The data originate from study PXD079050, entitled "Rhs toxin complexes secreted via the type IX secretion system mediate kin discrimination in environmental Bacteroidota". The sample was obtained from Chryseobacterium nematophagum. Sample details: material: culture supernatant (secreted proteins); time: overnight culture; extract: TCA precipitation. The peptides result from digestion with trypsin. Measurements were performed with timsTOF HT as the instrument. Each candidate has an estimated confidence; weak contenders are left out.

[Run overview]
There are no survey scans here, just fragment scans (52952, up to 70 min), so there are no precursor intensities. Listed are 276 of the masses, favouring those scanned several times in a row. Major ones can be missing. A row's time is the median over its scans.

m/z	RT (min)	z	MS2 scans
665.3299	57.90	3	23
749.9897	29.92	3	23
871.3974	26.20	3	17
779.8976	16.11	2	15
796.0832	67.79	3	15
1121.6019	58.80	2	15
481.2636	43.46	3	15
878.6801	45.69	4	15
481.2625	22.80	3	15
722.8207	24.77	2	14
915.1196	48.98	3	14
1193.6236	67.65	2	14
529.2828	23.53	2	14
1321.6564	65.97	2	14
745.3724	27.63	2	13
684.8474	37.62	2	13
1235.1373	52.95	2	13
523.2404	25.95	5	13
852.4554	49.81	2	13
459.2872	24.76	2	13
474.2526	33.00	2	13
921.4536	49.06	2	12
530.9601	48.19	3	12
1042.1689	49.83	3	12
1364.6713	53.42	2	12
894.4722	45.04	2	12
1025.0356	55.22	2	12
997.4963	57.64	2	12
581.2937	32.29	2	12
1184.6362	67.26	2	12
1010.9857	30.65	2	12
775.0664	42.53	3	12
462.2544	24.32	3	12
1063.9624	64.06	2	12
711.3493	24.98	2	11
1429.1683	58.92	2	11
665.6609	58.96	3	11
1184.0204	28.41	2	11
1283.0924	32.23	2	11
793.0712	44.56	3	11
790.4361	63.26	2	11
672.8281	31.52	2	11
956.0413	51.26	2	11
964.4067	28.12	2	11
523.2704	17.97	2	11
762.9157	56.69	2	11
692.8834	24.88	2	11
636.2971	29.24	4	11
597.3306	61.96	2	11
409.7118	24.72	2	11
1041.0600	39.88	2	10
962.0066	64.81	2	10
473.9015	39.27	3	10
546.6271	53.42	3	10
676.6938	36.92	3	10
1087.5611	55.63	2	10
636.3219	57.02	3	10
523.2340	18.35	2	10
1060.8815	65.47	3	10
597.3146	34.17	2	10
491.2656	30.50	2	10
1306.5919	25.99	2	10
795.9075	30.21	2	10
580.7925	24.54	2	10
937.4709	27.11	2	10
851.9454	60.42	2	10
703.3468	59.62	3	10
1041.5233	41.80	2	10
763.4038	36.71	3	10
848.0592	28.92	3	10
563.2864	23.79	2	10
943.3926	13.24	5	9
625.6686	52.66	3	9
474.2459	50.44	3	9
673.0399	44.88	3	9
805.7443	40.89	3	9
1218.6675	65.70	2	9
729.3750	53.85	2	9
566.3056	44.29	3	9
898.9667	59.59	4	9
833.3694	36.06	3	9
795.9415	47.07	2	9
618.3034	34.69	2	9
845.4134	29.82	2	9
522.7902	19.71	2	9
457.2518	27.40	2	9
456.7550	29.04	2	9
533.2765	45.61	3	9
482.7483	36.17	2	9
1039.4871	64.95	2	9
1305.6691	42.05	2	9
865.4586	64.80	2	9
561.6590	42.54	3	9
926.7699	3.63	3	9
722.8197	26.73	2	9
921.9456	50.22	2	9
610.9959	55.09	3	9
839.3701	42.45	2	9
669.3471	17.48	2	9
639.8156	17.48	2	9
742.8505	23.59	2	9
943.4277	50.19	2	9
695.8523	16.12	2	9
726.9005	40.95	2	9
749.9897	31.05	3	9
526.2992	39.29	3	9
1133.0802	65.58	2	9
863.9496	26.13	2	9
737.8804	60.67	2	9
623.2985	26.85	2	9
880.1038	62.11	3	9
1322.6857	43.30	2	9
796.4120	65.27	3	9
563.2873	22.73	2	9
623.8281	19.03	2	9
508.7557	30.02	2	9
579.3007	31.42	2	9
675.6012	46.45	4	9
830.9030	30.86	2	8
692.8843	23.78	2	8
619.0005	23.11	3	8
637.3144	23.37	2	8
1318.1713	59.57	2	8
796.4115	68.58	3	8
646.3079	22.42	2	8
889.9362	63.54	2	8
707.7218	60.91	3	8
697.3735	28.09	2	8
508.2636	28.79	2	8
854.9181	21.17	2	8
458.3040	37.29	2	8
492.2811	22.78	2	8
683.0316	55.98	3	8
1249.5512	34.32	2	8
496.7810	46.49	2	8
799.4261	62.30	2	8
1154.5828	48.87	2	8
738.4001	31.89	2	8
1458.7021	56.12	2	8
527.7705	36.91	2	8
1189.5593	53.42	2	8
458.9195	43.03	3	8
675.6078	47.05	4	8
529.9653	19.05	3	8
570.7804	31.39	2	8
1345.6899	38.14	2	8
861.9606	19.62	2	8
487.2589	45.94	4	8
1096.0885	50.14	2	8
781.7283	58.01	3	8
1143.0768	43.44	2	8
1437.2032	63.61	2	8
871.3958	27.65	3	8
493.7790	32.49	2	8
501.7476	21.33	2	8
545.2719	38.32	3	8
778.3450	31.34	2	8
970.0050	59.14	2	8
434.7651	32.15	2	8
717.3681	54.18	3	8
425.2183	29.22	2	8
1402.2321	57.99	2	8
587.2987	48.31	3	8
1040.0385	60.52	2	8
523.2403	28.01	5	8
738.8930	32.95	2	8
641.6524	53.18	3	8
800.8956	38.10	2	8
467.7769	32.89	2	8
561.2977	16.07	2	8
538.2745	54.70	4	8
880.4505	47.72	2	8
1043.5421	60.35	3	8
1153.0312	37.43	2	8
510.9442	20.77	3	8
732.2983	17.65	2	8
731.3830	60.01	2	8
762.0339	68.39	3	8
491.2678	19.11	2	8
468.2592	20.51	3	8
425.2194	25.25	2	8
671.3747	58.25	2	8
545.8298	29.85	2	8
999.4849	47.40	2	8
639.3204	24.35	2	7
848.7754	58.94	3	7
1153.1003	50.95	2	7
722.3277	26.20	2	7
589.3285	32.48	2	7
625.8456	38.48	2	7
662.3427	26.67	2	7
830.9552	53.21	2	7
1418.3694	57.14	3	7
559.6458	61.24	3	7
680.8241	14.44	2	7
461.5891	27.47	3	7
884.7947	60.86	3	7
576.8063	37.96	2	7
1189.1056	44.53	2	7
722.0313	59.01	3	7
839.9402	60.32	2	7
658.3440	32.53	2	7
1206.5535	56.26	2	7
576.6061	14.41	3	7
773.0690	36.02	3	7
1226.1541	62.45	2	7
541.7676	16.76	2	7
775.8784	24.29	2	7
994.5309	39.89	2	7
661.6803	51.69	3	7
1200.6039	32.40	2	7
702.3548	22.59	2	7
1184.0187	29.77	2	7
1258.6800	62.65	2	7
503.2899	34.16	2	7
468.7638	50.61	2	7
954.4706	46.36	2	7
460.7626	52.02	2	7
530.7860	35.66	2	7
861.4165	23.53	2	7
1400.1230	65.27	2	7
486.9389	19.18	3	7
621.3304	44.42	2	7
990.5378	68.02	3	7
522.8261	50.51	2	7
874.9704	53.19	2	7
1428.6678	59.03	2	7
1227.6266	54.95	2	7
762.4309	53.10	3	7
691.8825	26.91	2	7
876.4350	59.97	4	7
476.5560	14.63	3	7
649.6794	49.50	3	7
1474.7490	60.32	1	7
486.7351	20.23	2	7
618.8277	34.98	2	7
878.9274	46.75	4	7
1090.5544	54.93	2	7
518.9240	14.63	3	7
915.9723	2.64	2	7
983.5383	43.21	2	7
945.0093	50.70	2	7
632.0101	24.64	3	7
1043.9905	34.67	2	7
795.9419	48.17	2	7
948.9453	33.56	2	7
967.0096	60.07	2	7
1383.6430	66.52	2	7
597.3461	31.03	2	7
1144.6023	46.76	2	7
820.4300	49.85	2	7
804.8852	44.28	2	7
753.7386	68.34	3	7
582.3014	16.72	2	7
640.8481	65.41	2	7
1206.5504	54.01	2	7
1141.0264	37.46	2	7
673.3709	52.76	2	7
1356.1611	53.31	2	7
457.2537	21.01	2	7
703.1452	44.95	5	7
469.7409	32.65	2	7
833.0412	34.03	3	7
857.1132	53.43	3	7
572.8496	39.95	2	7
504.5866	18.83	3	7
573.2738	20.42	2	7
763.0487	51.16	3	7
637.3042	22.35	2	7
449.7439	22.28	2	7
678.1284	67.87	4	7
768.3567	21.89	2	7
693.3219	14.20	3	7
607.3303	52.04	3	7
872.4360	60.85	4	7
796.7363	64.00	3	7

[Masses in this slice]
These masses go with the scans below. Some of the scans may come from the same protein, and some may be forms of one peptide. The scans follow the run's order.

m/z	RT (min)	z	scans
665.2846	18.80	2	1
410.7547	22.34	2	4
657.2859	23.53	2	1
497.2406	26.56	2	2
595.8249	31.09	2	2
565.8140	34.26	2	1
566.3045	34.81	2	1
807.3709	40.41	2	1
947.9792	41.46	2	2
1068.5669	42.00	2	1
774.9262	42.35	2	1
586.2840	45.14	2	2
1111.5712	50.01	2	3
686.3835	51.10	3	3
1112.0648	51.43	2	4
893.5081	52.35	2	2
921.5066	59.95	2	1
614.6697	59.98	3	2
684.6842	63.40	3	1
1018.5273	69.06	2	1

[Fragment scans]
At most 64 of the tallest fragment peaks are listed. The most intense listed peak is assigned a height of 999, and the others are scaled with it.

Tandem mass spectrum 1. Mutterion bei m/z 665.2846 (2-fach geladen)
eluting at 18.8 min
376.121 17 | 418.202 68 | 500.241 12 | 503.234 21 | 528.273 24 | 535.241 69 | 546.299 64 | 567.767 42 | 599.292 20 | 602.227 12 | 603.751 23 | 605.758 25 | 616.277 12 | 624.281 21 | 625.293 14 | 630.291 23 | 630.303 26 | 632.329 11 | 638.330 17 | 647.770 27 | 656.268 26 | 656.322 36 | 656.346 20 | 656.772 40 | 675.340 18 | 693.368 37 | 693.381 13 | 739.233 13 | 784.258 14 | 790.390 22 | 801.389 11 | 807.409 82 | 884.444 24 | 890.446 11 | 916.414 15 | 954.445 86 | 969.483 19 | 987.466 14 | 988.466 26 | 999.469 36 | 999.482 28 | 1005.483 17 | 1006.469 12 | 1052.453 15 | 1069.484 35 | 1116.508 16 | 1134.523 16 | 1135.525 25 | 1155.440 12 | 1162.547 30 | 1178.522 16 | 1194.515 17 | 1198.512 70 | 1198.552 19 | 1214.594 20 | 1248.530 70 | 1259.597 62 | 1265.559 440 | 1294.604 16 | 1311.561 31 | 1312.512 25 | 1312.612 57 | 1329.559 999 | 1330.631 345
Fragment matches:
m/z 418.20: y3
m/z 546.30: y4
m/z 693.37: y5
m/z 807.41: y6
m/z 954.45: y7
m/z 1069.48: y8
m/z 535.24: y8^2
m/z 1198.51: y9
m/z 376.12: b3
m/z 784.26: b6
m/z 1155.44: b9
m/z 790.39: y6-NH3
m/z 890.45: y7-CH4SO
m/z 1052.45: y8-NH3
m/z 1134.52: y9-CH4SO
m/z 656.27: prec-H2O^2
m/z 656.77: prec-NH3^2
m/z 1329.56: prec
Peptide: MEDM(ox)NFKNER
Match confidence: 0.99
Protein: HIT family protein (D1632_04690, A0A3M7LCQ4)

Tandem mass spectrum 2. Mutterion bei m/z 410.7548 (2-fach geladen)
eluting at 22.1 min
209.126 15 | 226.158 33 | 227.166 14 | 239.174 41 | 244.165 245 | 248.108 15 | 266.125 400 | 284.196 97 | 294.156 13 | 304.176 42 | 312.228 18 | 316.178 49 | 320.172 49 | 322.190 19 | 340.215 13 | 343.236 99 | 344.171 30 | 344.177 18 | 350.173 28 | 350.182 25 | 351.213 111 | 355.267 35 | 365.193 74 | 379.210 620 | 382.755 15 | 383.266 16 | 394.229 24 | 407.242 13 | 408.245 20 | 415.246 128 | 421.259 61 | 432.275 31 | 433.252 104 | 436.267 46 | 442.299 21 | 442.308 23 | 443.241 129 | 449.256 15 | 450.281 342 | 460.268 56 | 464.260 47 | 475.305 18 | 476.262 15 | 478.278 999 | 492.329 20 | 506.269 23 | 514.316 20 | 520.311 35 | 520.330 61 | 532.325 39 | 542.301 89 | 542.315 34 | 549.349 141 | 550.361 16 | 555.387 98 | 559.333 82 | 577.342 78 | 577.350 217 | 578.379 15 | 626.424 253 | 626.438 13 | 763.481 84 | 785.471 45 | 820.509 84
Fragment matches:
m/z 244.17: y2
m/z 343.24: y3
m/z 442.30: y4
m/z 555.39: y5
m/z 626.42: y6
m/z 763.48: y7
m/z 266.13: b3
m/z 379.21: b4
m/z 478.28: b5
m/z 577.34: b6
m/z 460.27: b5-H2O
m/z 559.33: b6-H2O
m/z 351.21: a4
m/z 450.28: a5
m/z 549.35: a6
m/z 820.51: prec
m/z 284.20: int(ALV)
m/z 312.23: int(LVV)
m/z 322.19: int(HAL)
m/z 383.27: int(ALVV)
m/z 421.26: int(HALV)
Peptide: GHALVVPK
Match confidence: 0.99
Protein: HIT family protein (D1632_04690, A0A3M7LCQ4)

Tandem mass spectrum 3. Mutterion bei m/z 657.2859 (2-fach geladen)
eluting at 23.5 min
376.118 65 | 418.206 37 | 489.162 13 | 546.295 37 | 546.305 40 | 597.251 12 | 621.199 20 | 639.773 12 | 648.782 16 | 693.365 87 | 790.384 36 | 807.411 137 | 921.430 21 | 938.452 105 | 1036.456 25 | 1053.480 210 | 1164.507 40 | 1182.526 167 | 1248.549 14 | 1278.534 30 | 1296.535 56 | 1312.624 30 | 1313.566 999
Compared with scan 1, this peptide measures about 16.00 Da lighter. Shared peaks include that scan's b3, y3, y4, y5 and y6. Shifted by that mass: that scan's y7 to 938.45, y8 to 1053.48, y9 to 1182.53.
Fragment matches:
m/z 418.21: y3
m/z 546.30: y4
m/z 693.37: y5
m/z 807.41: y6
m/z 938.45: y7
m/z 1053.48: y8
m/z 1182.53: y9
m/z 376.12: b3
m/z 621.20: b5
m/z 790.38: y6-NH3
m/z 921.43: y7-NH3
m/z 1036.46: y8-NH3
m/z 1164.51: y9-H2O
m/z 648.78: prec-NH3^2
m/z 1313.57: prec
Peptide: MEDMNFKNER
Match confidence: 0.99
Protein: HIT family protein (D1632_04690, A0A3M7LCQ4)

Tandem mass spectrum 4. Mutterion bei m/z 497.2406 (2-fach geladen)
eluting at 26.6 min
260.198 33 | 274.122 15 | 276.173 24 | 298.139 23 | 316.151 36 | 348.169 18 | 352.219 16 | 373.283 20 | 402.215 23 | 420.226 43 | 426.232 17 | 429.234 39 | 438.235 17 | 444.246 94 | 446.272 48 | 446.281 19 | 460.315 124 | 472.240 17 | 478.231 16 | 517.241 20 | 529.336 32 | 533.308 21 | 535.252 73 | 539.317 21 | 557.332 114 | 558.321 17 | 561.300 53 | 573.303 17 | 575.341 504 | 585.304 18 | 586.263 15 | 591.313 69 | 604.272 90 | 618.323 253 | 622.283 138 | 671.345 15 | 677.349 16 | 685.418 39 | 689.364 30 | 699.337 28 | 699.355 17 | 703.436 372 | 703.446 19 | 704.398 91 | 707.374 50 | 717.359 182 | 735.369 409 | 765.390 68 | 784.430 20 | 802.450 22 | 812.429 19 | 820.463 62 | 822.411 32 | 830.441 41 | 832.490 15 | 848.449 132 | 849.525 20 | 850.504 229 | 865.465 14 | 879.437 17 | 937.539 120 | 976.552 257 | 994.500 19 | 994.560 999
Fragment matches:
m/z 446.27: y4
m/z 561.30: y5
m/z 618.32: y6
m/z 765.39: y7
m/z 822.41: y8
m/z 879.44: y9
Peptide: GGGGFGDASIR
Match confidence: 0.90
Protein: TonB-dependent receptor (D1632_03275, A0A3M7LE47)

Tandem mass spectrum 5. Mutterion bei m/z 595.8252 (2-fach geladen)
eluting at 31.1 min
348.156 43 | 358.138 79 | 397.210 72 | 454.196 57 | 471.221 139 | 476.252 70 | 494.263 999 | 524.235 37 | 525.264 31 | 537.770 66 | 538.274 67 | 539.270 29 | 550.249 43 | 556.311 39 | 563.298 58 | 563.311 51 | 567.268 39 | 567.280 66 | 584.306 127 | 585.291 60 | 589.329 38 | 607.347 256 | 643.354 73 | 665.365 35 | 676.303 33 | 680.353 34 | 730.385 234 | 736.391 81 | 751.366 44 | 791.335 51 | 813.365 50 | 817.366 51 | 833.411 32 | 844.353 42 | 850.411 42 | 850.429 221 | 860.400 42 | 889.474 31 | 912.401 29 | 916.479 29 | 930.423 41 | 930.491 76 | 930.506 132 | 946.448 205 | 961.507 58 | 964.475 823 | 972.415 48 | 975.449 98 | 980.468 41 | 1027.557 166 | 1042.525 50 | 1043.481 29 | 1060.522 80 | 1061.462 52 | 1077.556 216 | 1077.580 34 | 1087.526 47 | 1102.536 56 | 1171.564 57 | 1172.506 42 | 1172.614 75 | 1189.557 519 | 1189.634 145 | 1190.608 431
Fragment matches:
m/z 397.21: y3
m/z 494.26: y4
m/z 607.35: y5
m/z 736.39: y6
m/z 850.43: y7
m/z 964.48: y8
m/z 1077.56: y9
m/z 584.31: b5
m/z 476.25: y4-H2O
m/z 833.41: y7-NH3
m/z 567.28: b5-NH3
m/z 556.31: a5
m/z 348.16: int(PSY)
m/z 358.14: int(NNE)
m/z 471.22: int(INNE)
Peptide: IINNEIPSYK
Match confidence: 0.99
Protein: HIT family protein (D1632_04690, A0A3M7LCQ4)

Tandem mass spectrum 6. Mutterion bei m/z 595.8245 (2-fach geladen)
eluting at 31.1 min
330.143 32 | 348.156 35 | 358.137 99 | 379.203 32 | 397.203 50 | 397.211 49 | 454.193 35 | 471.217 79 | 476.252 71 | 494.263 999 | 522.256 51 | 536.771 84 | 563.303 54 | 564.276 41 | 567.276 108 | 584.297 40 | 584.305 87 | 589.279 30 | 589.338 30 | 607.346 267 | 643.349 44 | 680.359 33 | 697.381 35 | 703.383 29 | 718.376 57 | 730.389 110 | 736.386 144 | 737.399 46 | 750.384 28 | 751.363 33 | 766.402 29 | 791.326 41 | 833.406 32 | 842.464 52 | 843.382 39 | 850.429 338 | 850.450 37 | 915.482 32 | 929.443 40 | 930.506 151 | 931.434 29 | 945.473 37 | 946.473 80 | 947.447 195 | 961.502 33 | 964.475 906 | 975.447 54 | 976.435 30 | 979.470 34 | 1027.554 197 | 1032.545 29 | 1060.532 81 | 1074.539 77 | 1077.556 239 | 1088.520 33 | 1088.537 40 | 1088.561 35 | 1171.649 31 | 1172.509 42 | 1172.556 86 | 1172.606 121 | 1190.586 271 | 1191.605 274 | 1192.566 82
Same precursor as scan 5 and at about the same time. The peaks in common include scan 5's b5, y3, y4, y5, y6, y7, y8 and y9.
Fragment matches:
m/z 397.21: y3
m/z 494.26: y4
m/z 607.35: y5
m/z 736.39: y6
m/z 850.43: y7
m/z 964.48: y8
m/z 1077.56: y9
m/z 584.31: b5
m/z 697.38: b6
m/z 379.20: y3-H2O
m/z 476.25: y4-H2O
m/z 589.34: y5-H2O
m/z 718.38: y6-H2O
m/z 833.41: y7-NH3
m/z 946.47: y8-H2O
m/z 947.45: y8-NH3
m/z 1060.53: y9-NH3
m/z 567.28: b5-NH3
m/z 680.36: b6-NH3
m/z 330.14: int(PSY-H2O)
m/z 348.16: int(PSY)
m/z 358.14: int(NNE)
m/z 471.22: int(INNE)
Peptide: IINNEIPSYK
Match confidence: 0.99
Protein: HIT family protein (D1632_04690, A0A3M7LCQ4)

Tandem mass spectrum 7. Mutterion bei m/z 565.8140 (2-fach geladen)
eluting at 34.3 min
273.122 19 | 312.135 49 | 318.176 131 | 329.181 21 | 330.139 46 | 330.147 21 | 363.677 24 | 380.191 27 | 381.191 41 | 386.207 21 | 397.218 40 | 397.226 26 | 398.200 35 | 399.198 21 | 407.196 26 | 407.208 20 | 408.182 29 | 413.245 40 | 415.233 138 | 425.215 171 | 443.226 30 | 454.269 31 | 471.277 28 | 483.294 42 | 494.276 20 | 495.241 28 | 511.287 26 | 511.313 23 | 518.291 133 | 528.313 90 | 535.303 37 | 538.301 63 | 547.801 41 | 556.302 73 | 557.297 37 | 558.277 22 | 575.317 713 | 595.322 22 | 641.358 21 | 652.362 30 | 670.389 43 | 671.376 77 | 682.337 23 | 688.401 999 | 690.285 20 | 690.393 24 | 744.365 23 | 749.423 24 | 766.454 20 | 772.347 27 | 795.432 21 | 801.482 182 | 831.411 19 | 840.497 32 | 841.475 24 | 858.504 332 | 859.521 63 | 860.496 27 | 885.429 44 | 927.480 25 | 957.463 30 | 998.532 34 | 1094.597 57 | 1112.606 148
Fragment matches:
m/z 318.18: y3
m/z 518.29: y5
m/z 575.32: y6
m/z 688.40: y7
m/z 801.48: y8
m/z 858.50: y9
m/z 273.12: b4
m/z 330.14: b5
m/z 443.23: b6
m/z 556.30: b7
m/z 927.48: b11
m/z 558.28: y6-NH3
m/z 670.39: y7-H2O
m/z 671.38: y7-NH3
m/z 840.50: y9-H2O
m/z 841.48: y9-NH3
m/z 471.28: y10-H2O^2
m/z 312.14: b5-H2O
m/z 425.22: b6-H2O
m/z 538.30: b7-H2O
m/z 595.32: b8-H2O
m/z 795.43: b10-H2O
m/z 528.31: a7
m/z 557.30: prec-NH3^2
m/z 329.18: int(GTGI)
Peptide: GGGTGILGSINGK
Match confidence: 0.99
Protein: TonB-dependent receptor (D1632_03275, A0A3M7LE47)

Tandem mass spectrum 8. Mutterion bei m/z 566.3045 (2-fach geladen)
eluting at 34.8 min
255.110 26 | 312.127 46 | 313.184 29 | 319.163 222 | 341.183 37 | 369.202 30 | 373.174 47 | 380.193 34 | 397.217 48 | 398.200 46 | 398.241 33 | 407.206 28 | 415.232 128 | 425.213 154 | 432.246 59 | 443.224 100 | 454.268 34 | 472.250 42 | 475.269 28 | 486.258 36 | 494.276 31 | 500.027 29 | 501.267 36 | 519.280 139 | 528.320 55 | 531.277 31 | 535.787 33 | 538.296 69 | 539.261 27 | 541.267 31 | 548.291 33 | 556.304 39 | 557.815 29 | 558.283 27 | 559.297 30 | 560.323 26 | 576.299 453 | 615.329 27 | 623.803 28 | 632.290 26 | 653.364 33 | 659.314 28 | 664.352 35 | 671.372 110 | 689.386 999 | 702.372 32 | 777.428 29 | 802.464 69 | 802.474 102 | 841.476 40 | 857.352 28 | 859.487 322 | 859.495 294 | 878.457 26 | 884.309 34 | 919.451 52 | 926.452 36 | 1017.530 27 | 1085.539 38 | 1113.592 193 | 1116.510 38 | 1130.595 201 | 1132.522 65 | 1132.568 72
Relative to scan 7, this peptide measures about 0.98 Da heavier. Recurring here: that scan's b6 and b7. Moved by the same mass: that scan's y3 to 319.16, y5 to 519.28, y6 to 576.30, y7 to 689.39, y8 to 802.46.
Fragment matches:
m/z 319.16: y3
m/z 432.25: y4
m/z 519.28: y5
m/z 576.30: y6
m/z 689.39: y7
m/z 802.46: y8
m/z 859.49: y9
m/z 443.22: b6
m/z 556.30: b7
m/z 501.27: y5-H2O
m/z 558.28: y6-H2O
m/z 671.37: y7-H2O
m/z 841.48: y9-H2O
m/z 472.25: y10-NH3^2
m/z 255.11: b4-H2O
m/z 312.13: b5-H2O
m/z 425.21: b6-H2O
m/z 538.30: b7-H2O
m/z 415.23: a6
m/z 373.17: int(GSIN(deam))
Peptide: GGGTGILGSIN(deam)GK
Match confidence: 0.95
Protein: TonB-dependent receptor (D1632_03275, A0A3M7LE47)

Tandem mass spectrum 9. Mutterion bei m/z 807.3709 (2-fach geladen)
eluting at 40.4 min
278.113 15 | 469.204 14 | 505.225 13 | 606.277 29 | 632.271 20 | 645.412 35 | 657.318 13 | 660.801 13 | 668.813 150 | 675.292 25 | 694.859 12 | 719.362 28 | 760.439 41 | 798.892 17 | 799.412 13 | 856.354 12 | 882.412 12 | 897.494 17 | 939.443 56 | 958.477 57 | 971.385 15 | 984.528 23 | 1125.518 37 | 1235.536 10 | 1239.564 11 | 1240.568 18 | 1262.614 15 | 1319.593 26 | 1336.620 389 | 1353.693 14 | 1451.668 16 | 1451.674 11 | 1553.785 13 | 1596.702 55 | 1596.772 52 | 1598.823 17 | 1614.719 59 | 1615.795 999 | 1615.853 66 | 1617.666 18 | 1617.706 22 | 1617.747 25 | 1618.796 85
Fragment matches:
m/z 505.23: y5
m/z 606.28: y6
m/z 719.36: y7
m/z 882.41: y8
m/z 939.44: y9
m/z 1125.52: y10
m/z 1239.56: y11
m/z 1336.62: y12
m/z 668.81: y12^2
m/z 278.11: b2
m/z 675.29: b5
m/z 1319.59: y12-NH3
Peptide: YNPNWGYLTDADGK
Match confidence: 0.99
Protein: TonB-dependent receptor (D1632_03275, A0A3M7LE47)

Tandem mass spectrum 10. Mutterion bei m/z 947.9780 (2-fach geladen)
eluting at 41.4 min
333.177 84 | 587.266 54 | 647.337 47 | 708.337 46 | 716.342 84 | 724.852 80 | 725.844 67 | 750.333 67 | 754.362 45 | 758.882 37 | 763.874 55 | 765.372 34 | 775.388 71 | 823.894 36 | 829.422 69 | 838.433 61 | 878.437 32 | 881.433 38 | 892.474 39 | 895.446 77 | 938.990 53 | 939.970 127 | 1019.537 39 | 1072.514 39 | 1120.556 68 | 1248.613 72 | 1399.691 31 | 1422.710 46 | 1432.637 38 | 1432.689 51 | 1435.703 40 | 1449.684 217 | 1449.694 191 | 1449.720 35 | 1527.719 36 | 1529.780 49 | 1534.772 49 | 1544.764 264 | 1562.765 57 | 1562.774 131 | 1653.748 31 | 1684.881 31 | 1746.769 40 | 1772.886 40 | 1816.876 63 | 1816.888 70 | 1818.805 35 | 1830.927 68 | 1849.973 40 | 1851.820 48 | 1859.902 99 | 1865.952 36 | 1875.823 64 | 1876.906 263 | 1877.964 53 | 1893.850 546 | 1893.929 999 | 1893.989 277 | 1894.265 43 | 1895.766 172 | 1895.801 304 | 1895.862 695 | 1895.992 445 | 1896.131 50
Fragment matches:
m/z 333.18: y3
m/z 647.34: y6
m/z 775.39: y7
m/z 587.27: b5
m/z 750.33: b6
m/z 878.44: b7
m/z 1120.56: b9
m/z 1248.61: b10
m/z 1449.68: b12
m/z 1562.77: b13
m/z 838.43: b14^2
m/z 895.45: b15^2
m/z 1432.64: b12-NH3
m/z 716.34: b12-H2O^2
m/z 1544.76: b13-H2O
m/z 829.42: b14-H2O^2
m/z 1772.89: b15-NH3
m/z 1534.77: a13
Peptide: LTNEEYKEIQNSIINS
Match confidence: 0.99
Protein: HIT family protein (D1632_04690, A0A3M7LCQ4)

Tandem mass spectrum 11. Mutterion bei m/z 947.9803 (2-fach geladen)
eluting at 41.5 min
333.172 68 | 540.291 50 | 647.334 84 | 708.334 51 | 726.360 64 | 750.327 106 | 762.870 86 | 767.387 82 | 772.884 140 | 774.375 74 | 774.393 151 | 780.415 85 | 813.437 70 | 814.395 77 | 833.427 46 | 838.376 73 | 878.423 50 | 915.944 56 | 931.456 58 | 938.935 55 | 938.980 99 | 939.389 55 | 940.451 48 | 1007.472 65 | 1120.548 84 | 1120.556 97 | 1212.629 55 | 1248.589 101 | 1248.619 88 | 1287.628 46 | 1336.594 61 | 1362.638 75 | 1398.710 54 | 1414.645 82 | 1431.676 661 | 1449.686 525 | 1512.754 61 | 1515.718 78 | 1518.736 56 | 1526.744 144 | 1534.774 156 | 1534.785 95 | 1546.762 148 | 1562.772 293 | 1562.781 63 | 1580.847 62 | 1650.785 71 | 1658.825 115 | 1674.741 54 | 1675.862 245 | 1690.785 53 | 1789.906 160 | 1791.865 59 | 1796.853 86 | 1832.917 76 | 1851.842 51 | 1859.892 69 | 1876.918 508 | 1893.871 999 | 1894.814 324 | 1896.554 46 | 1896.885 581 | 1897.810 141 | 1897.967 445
The same precursor as scan 10 and at about the same time. The peaks in common include that scan's b6, b7, b9, b10, b12, b13, y3 and y6.
Fragment matches:
m/z 333.17: y3
m/z 647.33: y6
m/z 750.33: b6
m/z 878.42: b7
m/z 1007.47: b8
m/z 1120.55: b9
m/z 1248.62: b10
m/z 1362.64: b11
m/z 1449.69: b12
m/z 1562.77: b13
m/z 1675.86: b14
m/z 1789.91: b15
m/z 1431.68: b12-H2O
m/z 772.88: b13-H2O^2
m/z 1658.83: b14-NH3
m/z 1534.77: a13
m/z 938.98: prec-H2O^2
Peptide: LTNEEYKEIQNSIINS
Match confidence: 0.99
Protein: HIT family protein (D1632_04690, A0A3M7LCQ4)

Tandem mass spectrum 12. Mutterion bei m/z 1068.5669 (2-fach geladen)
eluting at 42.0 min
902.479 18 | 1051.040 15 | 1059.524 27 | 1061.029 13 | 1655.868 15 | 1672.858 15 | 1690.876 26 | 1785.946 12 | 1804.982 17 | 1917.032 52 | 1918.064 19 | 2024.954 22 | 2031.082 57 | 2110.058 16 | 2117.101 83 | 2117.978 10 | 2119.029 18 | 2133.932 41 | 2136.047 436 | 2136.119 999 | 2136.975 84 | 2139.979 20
Compared with scan 11, the neutral mass is about 241.17 Da heavier. Moved by the same mass: scan 11's b12 to 1690.88 (b14 here), b14 to 1917.03 (b16 here), b15 to 2031.08 (b17 here).
Fragment matches:
m/z 1690.88: b14
m/z 902.48: b15^2
m/z 1917.03: b16
m/z 2031.08: b17
m/z 1672.86: b14-H2O
m/z 1785.95: b15-H2O
m/z 2136.12: prec
Peptide: LKLTNEEYKEIQNSIINS
Match confidence: 0.60
Protein: HIT family protein (D1632_04690, A0A3M7LCQ4), if the peptide is right

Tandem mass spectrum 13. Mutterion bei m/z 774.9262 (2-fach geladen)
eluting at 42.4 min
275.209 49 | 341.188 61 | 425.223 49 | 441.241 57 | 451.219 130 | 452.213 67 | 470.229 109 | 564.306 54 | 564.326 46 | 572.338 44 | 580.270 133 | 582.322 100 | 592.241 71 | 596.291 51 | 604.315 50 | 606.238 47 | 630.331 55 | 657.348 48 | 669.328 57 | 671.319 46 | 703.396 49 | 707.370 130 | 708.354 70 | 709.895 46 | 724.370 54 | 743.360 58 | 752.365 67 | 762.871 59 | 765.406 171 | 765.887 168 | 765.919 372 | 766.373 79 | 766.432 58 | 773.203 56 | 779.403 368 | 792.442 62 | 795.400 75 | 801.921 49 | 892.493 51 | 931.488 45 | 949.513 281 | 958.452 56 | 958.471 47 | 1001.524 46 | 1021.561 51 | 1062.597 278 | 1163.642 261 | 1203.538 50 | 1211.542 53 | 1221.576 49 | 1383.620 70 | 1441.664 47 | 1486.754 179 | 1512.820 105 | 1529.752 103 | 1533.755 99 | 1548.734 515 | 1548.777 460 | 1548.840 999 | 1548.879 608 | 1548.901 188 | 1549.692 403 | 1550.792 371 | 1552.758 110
Fragment matches:
m/z 708.35: y6
m/z 779.40: y7
m/z 892.49: y8
m/z 949.51: y9
m/z 1062.60: y10
m/z 1163.64: y11
m/z 582.32: y11^2
m/z 657.35: b7
m/z 470.23: b5-NH3
m/z 765.92: prec-H2O^2
m/z 1548.84: prec
Peptide: QGSITLGLANNGYIK
Match confidence: 0.90
Protein: TonB-dependent receptor (D1632_03275, A0A3M7LE47)

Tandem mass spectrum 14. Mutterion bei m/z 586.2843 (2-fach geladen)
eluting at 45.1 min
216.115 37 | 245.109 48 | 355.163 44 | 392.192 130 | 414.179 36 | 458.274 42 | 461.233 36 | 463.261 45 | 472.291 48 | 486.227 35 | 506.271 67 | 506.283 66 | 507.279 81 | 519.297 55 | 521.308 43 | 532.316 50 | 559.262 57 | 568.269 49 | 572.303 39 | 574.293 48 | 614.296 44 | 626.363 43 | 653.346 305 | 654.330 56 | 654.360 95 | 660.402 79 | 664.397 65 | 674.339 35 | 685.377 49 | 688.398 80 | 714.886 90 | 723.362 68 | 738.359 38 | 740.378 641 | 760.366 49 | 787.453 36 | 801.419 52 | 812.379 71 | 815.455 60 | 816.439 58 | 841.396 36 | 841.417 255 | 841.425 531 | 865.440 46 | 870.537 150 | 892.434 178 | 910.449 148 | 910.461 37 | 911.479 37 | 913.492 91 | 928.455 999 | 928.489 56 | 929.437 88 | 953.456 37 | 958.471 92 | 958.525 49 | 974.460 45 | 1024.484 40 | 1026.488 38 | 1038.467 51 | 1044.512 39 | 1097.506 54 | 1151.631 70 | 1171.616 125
Fragment matches:
m/z 653.35: y5
m/z 740.38: y6
m/z 841.43: y7
m/z 928.46: y8
m/z 910.45: y8-H2O
m/z 1097.51: y9-NH3
m/z 414.18: b4-H2O
m/z 216.12: a2
Peptide: GWSTSFLMSR
Match confidence: 0.99
Protein: TonB-dependent receptor (D1632_03275, A0A3M7LE47)

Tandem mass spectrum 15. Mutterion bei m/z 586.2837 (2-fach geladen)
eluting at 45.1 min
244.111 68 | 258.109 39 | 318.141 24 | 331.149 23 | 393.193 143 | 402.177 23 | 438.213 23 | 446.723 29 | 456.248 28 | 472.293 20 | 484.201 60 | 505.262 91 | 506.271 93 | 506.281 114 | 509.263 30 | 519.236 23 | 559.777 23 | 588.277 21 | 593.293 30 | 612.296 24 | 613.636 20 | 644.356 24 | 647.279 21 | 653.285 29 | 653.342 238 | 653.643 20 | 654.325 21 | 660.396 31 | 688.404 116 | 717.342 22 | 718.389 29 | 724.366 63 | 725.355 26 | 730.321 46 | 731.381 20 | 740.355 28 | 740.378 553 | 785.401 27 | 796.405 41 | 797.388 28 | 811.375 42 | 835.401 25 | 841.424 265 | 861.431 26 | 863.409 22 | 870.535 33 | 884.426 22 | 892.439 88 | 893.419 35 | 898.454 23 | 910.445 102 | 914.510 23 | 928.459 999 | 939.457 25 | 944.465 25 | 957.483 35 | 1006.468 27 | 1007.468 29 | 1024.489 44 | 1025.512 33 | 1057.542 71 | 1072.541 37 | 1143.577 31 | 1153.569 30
The same precursor as scan 14 and at about the same time. The peaks in common include scan 14's y5, y6, y7 and y8.
Fragment matches:
m/z 393.19: y3
m/z 506.27: y4
m/z 653.34: y5
m/z 740.38: y6
m/z 841.42: y7
m/z 928.46: y8
m/z 244.11: b2
m/z 910.45: y8-H2O
Peptide: GWSTSFLMSR
Match confidence: 0.99
Protein: TonB-dependent receptor (D1632_03275, A0A3M7LE47)

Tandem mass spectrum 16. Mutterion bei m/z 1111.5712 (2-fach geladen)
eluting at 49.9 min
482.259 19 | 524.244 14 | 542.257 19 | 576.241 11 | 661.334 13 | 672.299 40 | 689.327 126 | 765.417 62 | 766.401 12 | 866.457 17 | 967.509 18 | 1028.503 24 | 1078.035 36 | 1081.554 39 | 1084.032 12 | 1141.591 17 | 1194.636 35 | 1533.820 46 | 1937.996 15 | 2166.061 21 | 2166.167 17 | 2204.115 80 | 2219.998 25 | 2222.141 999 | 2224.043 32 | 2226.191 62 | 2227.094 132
Fragment matches:
m/z 482.26: y4
m/z 765.42: y7
m/z 866.46: y8
m/z 967.51: y9
m/z 1081.55: y10
m/z 1194.64: y11
m/z 1533.82: y14
m/z 1938.00: y17
m/z 542.26: b5
m/z 689.33: b6
m/z 1028.50: b9
m/z 1141.59: b10
m/z 524.24: b5-H2O
m/z 672.30: b6-NH3
m/z 661.33: a6
m/z 2222.14: prec
Peptide: LGNQEFPEILNTTPSVYATK
Match confidence: 0.90
Protein: TonB-dependent receptor (D1632_03275, A0A3M7LE47)

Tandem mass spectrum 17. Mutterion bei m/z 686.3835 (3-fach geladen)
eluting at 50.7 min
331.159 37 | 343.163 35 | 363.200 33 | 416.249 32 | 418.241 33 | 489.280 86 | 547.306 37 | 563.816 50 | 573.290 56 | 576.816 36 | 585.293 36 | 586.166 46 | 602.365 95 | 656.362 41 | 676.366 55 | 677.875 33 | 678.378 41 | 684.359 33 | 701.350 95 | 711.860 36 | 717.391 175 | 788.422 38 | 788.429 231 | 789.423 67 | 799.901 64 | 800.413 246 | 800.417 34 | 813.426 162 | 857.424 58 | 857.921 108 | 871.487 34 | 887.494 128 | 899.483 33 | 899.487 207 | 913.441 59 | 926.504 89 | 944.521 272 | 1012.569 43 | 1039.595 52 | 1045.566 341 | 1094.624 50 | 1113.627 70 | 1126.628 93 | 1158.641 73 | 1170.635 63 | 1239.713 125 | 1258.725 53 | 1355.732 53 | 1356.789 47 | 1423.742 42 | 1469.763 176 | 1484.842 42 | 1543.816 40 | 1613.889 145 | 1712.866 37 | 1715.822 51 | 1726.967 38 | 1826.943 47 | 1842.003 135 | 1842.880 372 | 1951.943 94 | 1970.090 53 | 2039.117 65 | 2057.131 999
Fragment matches:
m/z 418.24: y3
m/z 489.28: y4
m/z 602.37: y5
m/z 717.39: y6
m/z 788.43: y7
m/z 887.49: y8
m/z 944.52: y9
m/z 1045.57: y10
m/z 1158.64: y11
m/z 1356.79: y13
m/z 1484.84: y14
m/z 1613.89: y15
m/z 1726.97: y16
m/z 1842.00: y17
m/z 1970.09: y18
m/z 331.16: b3
m/z 573.29: b5
m/z 701.35: b6
m/z 800.42: b7
m/z 899.48: b8
m/z 1012.57: b9
m/z 1113.63: b10
m/z 1170.64: b11
m/z 926.50: y9-H2O
m/z 1239.71: y12-H2O
m/z 576.82: b11-H2O^2
m/z 871.49: a8
m/z 2057.13: prec
m/z 343.16: int(GVAD)
Peptide: SKDIEQVVITGVADIAKDR
Match confidence: 0.99
Protein: TonB-dependent receptor (D1632_03275, A0A3M7LE47)

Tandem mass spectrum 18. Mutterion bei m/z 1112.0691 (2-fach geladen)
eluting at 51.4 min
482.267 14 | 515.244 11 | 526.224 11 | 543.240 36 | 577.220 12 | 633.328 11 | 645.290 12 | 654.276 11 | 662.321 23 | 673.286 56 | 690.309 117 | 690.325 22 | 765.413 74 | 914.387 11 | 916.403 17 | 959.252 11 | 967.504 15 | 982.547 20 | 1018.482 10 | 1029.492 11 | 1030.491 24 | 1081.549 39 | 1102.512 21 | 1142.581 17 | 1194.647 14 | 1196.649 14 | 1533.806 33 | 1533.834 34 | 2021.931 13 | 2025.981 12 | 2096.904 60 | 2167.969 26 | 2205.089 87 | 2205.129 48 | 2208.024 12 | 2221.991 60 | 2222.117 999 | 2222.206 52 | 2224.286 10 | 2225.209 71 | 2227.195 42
Fragment matches:
m/z 482.27: y4
m/z 765.41: y7
m/z 967.50: y9
m/z 1081.55: y10
m/z 1194.65: y11
m/z 1533.81: y14
m/z 543.24: b5
m/z 690.31: b6
m/z 916.40: b8
m/z 1029.49: b9
m/z 1142.58: b10
m/z 1018.48: y18-NH3^2
m/z 526.22: b5-NH3
m/z 673.29: b6-NH3
m/z 515.24: a5
Peptide: LGN(deam)QEFPEILNTTPSVYATK
Match confidence: 0.45
Competing matches: LGNQ(deam)EFPEILNTTPSVYATK (prob. 0.40)
Localization is not certain.
Protein: TonB-dependent receptor (D1632_03275, A0A3M7LE47)

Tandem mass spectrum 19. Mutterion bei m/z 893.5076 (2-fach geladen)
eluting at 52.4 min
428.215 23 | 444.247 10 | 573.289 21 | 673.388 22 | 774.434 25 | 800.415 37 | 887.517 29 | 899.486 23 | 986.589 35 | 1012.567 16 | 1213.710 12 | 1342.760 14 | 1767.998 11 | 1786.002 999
Relative to scan 17, this peptide measures about 271.13 Da lighter. Shared peaks include that scan's b5, b7, b8 and b9. Moved by the same mass: that scan's y9 to 673.39 (y7 here), y10 to 774.43 (y8 here), y11 to 887.52 (y9 here), y14 to 1213.71 (y12 here), y15 to 1342.76 (y13 here).
Fragment matches:
m/z 673.39: y7
m/z 774.43: y8
m/z 887.52: y9
m/z 986.59: y10
m/z 1213.71: y12
m/z 1342.76: y13
m/z 444.25: b4
m/z 573.29: b5
m/z 800.42: b7
m/z 899.49: b8
m/z 1012.57: b9
m/z 1786.00: prec
Peptide: SKDIEQVVITGVADIAK
Match confidence: 0.90
Protein: TonB-dependent receptor (D1632_03275, A0A3M7LE47)

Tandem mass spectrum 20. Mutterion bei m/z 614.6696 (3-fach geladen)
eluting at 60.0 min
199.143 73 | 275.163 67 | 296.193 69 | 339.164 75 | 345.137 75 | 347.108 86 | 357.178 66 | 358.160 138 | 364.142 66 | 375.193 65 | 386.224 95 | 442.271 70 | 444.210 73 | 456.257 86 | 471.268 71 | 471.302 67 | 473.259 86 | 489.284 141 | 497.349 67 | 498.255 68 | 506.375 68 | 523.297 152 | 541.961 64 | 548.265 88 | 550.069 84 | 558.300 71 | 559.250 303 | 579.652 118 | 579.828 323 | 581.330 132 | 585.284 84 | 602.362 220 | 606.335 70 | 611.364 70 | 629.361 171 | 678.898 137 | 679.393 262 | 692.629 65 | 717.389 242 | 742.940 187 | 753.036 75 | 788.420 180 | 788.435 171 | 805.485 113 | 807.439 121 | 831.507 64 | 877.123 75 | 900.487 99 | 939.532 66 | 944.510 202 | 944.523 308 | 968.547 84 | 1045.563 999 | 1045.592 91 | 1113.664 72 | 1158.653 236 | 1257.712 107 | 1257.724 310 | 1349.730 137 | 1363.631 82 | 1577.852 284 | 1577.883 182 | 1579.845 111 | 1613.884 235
Against scan 17, the neutral mass is about 215.14 Da lighter. Recurring here: that scan's y4, y5, y6, y7, y9, y10, y11 and y15. Shifted by that mass: that scan's b7 to 585.28 (b5 here).
Fragment matches:
m/z 489.28: y4
m/z 602.36: y5
m/z 717.39: y6
m/z 788.42: y7
m/z 944.51: y9
m/z 1045.56: y10
m/z 1158.65: y11
m/z 579.83: y11^2
m/z 1257.71: y12
m/z 629.36: y12^2
m/z 678.90: y13^2
m/z 742.94: y14^2
m/z 1613.88: y15
m/z 807.44: y15^2
m/z 358.16: b3
m/z 585.28: b5
m/z 471.27: y4-H2O
m/z 199.14: int(VV)
m/z 339.16: int(EQV-H2O)
m/z 357.18: int(EQV)
Peptide: DIEQVVITGVADIAKDR
Match confidence: 0.99
Protein: TonB-dependent receptor (D1632_03275, A0A3M7LE47)

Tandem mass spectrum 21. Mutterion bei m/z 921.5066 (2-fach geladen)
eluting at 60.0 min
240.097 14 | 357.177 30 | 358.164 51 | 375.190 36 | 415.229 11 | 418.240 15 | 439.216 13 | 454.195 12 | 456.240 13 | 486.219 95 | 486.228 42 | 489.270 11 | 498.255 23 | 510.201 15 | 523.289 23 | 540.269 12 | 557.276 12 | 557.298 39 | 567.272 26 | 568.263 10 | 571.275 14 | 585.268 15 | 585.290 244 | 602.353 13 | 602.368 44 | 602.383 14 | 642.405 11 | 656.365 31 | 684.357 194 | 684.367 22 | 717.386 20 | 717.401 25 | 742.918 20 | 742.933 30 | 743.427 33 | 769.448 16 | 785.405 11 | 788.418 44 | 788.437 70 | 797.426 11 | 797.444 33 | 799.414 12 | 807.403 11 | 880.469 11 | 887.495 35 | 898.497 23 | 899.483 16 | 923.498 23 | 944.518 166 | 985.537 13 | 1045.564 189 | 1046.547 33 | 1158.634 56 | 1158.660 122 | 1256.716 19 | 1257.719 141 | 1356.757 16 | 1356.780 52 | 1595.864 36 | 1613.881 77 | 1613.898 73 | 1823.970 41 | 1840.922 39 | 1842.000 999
The same neutral mass as scan 20, in a different charge state and at about the same time. Recurring here: that scan's y5, y6, y7, y9, y10, y11, y12 and y15.
Fragment matches:
m/z 418.24: y3
m/z 489.27: y4
m/z 602.37: y5
m/z 717.39: y6
m/z 788.42: y7
m/z 887.50: y8
m/z 944.52: y9
m/z 1045.56: y10
m/z 523.29: y10^2
m/z 1158.66: y11
m/z 1257.72: y12
m/z 1356.78: y13
m/z 742.92: y14^2
m/z 1613.88: y15
m/z 358.16: b3
m/z 486.22: b4
m/z 585.29: b5
m/z 684.36: b6
m/z 797.44: b7
m/z 898.50: b8
m/z 1595.86: y15-H2O
m/z 567.27: b5-H2O
m/z 568.26: b5-NH3
m/z 880.47: b8-H2O
m/z 656.37: a6
m/z 769.45: a7
m/z 1842.00: prec
m/z 357.18: int(EQV)
Peptide: DIEQVVITGVADIAKDR
Match confidence: 0.99
Protein: TonB-dependent receptor (D1632_03275, A0A3M7LE47)

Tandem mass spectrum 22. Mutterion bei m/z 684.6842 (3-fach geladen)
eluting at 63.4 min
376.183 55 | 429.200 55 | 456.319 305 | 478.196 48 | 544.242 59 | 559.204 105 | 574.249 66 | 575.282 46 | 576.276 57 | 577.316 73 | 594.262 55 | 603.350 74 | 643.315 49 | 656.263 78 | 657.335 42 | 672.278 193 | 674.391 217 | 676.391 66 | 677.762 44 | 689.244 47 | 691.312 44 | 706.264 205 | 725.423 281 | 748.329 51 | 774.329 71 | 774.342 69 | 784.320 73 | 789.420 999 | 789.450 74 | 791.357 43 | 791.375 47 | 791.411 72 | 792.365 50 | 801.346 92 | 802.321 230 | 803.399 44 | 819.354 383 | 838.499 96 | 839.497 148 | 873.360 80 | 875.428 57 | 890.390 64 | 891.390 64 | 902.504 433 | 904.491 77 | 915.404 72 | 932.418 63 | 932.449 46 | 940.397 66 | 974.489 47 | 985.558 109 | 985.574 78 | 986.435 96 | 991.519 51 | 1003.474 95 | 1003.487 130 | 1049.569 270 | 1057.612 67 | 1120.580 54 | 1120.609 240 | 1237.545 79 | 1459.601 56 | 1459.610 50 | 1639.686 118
Fragment matches:
m/z 456.32: y4
m/z 603.35: y5
m/z 674.39: y6
m/z 789.42: y7
m/z 902.50: y8
m/z 1049.57: y9
m/z 1120.61: y10
m/z 429.20: b4
m/z 672.28: b6
m/z 819.35: b7
m/z 1003.47: b9
m/z 725.42: y7-CH4SO
m/z 985.57: y9-CH4SO
m/z 801.35: b7-H2O
m/z 802.32: b7-NH3
m/z 915.40: b8-NH3
m/z 791.36: a7
Peptide: IAEDENFIAFLDAM(ox)PLVK
Match confidence: 0.99
Protein: HIT family protein (D1632_04690, A0A3M7LCQ4)

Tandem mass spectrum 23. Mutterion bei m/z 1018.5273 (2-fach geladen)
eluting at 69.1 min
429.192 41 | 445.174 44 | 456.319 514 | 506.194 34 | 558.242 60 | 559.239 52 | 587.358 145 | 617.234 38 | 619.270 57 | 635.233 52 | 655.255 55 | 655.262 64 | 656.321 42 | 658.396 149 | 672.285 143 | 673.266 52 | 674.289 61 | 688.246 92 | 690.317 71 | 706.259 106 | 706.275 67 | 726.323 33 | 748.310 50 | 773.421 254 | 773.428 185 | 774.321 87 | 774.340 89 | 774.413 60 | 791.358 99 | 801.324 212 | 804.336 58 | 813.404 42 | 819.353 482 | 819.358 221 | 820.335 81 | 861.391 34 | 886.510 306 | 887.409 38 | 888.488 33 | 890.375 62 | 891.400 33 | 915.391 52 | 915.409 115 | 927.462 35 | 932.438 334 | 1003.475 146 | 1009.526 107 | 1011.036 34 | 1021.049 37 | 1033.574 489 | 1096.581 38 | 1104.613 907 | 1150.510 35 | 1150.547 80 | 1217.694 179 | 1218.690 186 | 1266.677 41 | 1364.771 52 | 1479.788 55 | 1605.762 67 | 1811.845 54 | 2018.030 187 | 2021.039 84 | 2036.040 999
Compared with scan 22, this peptide measures about 15.99 Da lighter. The peaks in common include scan 22's b4, b6, b7, b9 and y4. Shifted by that mass: that scan's y5 to 587.36, y6 to 658.40, y7 to 773.42, y8 to 886.51, y9 to 1033.57.
Fragment matches:
m/z 456.32: y4
m/z 587.36: y5
m/z 658.40: y6
m/z 773.42: y7
m/z 886.51: y8
m/z 1033.57: y9
m/z 1104.61: y10
m/z 1217.69: y11
m/z 1364.77: y12
m/z 429.19: b4
m/z 558.24: b5
m/z 672.29: b6
m/z 819.35: b7
m/z 932.44: b8
m/z 1003.48: b9
m/z 1150.55: b10
m/z 655.26: b6-NH3
m/z 915.41: b8-NH3
m/z 791.36: a7
m/z 1009.53: prec-H2O^2
m/z 2036.04: prec
m/z 1218.69: y11+i
Peptide: IAEDENFIAFLDAMPLVK
Match confidence: 0.99
Protein: HIT family protein (D1632_04690, A0A3M7LCQ4)

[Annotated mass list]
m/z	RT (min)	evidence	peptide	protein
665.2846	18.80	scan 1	MEDM(ox)NFKNER	HIT family protein (A0A3M7LCQ4)
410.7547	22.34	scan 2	GHALVVPK	HIT family protein (A0A3M7LCQ4)
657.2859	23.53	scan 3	MEDMNFKNER	HIT family protein (A0A3M7LCQ4)
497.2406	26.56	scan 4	GGGGFGDASIR	TonB-dependent receptor (A0A3M7LE47)
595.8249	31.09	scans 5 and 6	IINNEIPSYK	HIT family protein (A0A3M7LCQ4)
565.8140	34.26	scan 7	GGGTGILGSINGK	TonB-dependent receptor (A0A3M7LE47)
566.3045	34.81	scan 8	GGGTGILGSIN(deam)GK	TonB-dependent receptor (A0A3M7LE47)
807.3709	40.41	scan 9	YNPNWGYLTDADGK	TonB-dependent receptor (A0A3M7LE47)
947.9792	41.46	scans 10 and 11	LTNEEYKEIQNSIINS	HIT family protein (A0A3M7LCQ4)
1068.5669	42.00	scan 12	LKLTNEEYKEIQNSIINS (uncertain)	HIT family protein (A0A3M7LCQ4), if the peptide is right
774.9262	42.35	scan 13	QGSITLGLANNGYIK	TonB-dependent receptor (A0A3M7LE47)
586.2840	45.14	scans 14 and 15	GWSTSFLMSR	TonB-dependent receptor (A0A3M7LE47)
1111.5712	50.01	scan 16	LGNQEFPEILNTTPSVYATK	TonB-dependent receptor (A0A3M7LE47)
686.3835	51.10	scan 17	SKDIEQVVITGVADIAKDR	TonB-dependent receptor (A0A3M7LE47)
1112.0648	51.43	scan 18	LGN(deam)QEFPEILNTTPSVYATK (site uncertain)	TonB-dependent receptor (A0A3M7LE47)
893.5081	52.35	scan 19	SKDIEQVVITGVADIAK	TonB-dependent receptor (A0A3M7LE47)
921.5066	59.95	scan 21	DIEQVVITGVADIAKDR	TonB-dependent receptor (A0A3M7LE47)
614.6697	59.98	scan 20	DIEQVVITGVADIAKDR	TonB-dependent receptor (A0A3M7LE47)
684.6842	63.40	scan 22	IAEDENFIAFLDAM(ox)PLVK	HIT family protein (A0A3M7LCQ4)
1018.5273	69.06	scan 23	IAEDENFIAFLDAMPLVK	HIT family protein (A0A3M7LCQ4)

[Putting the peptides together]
- Scans 1, 2, 3, 5, 6, 10, 11, 22 and 23: 5 peptides of HIT family protein (D1632_04690, A0A3M7LCQ4). These scans cover residues 8-43, 102-111 and 114-129 of its 129 residues. Scan 12 may belong here too.
- Scans 4, 7, 8, 9, 13, 14, 15, 16, 17, 18, 19, 20 and 21: 9 peptides of TonB-dependent receptor (D1632_03275, A0A3M7LE47). These scans cover residues 34-52, 70-100, 173-187, 200-209, 276-289 and 330-342 of its 867 residues.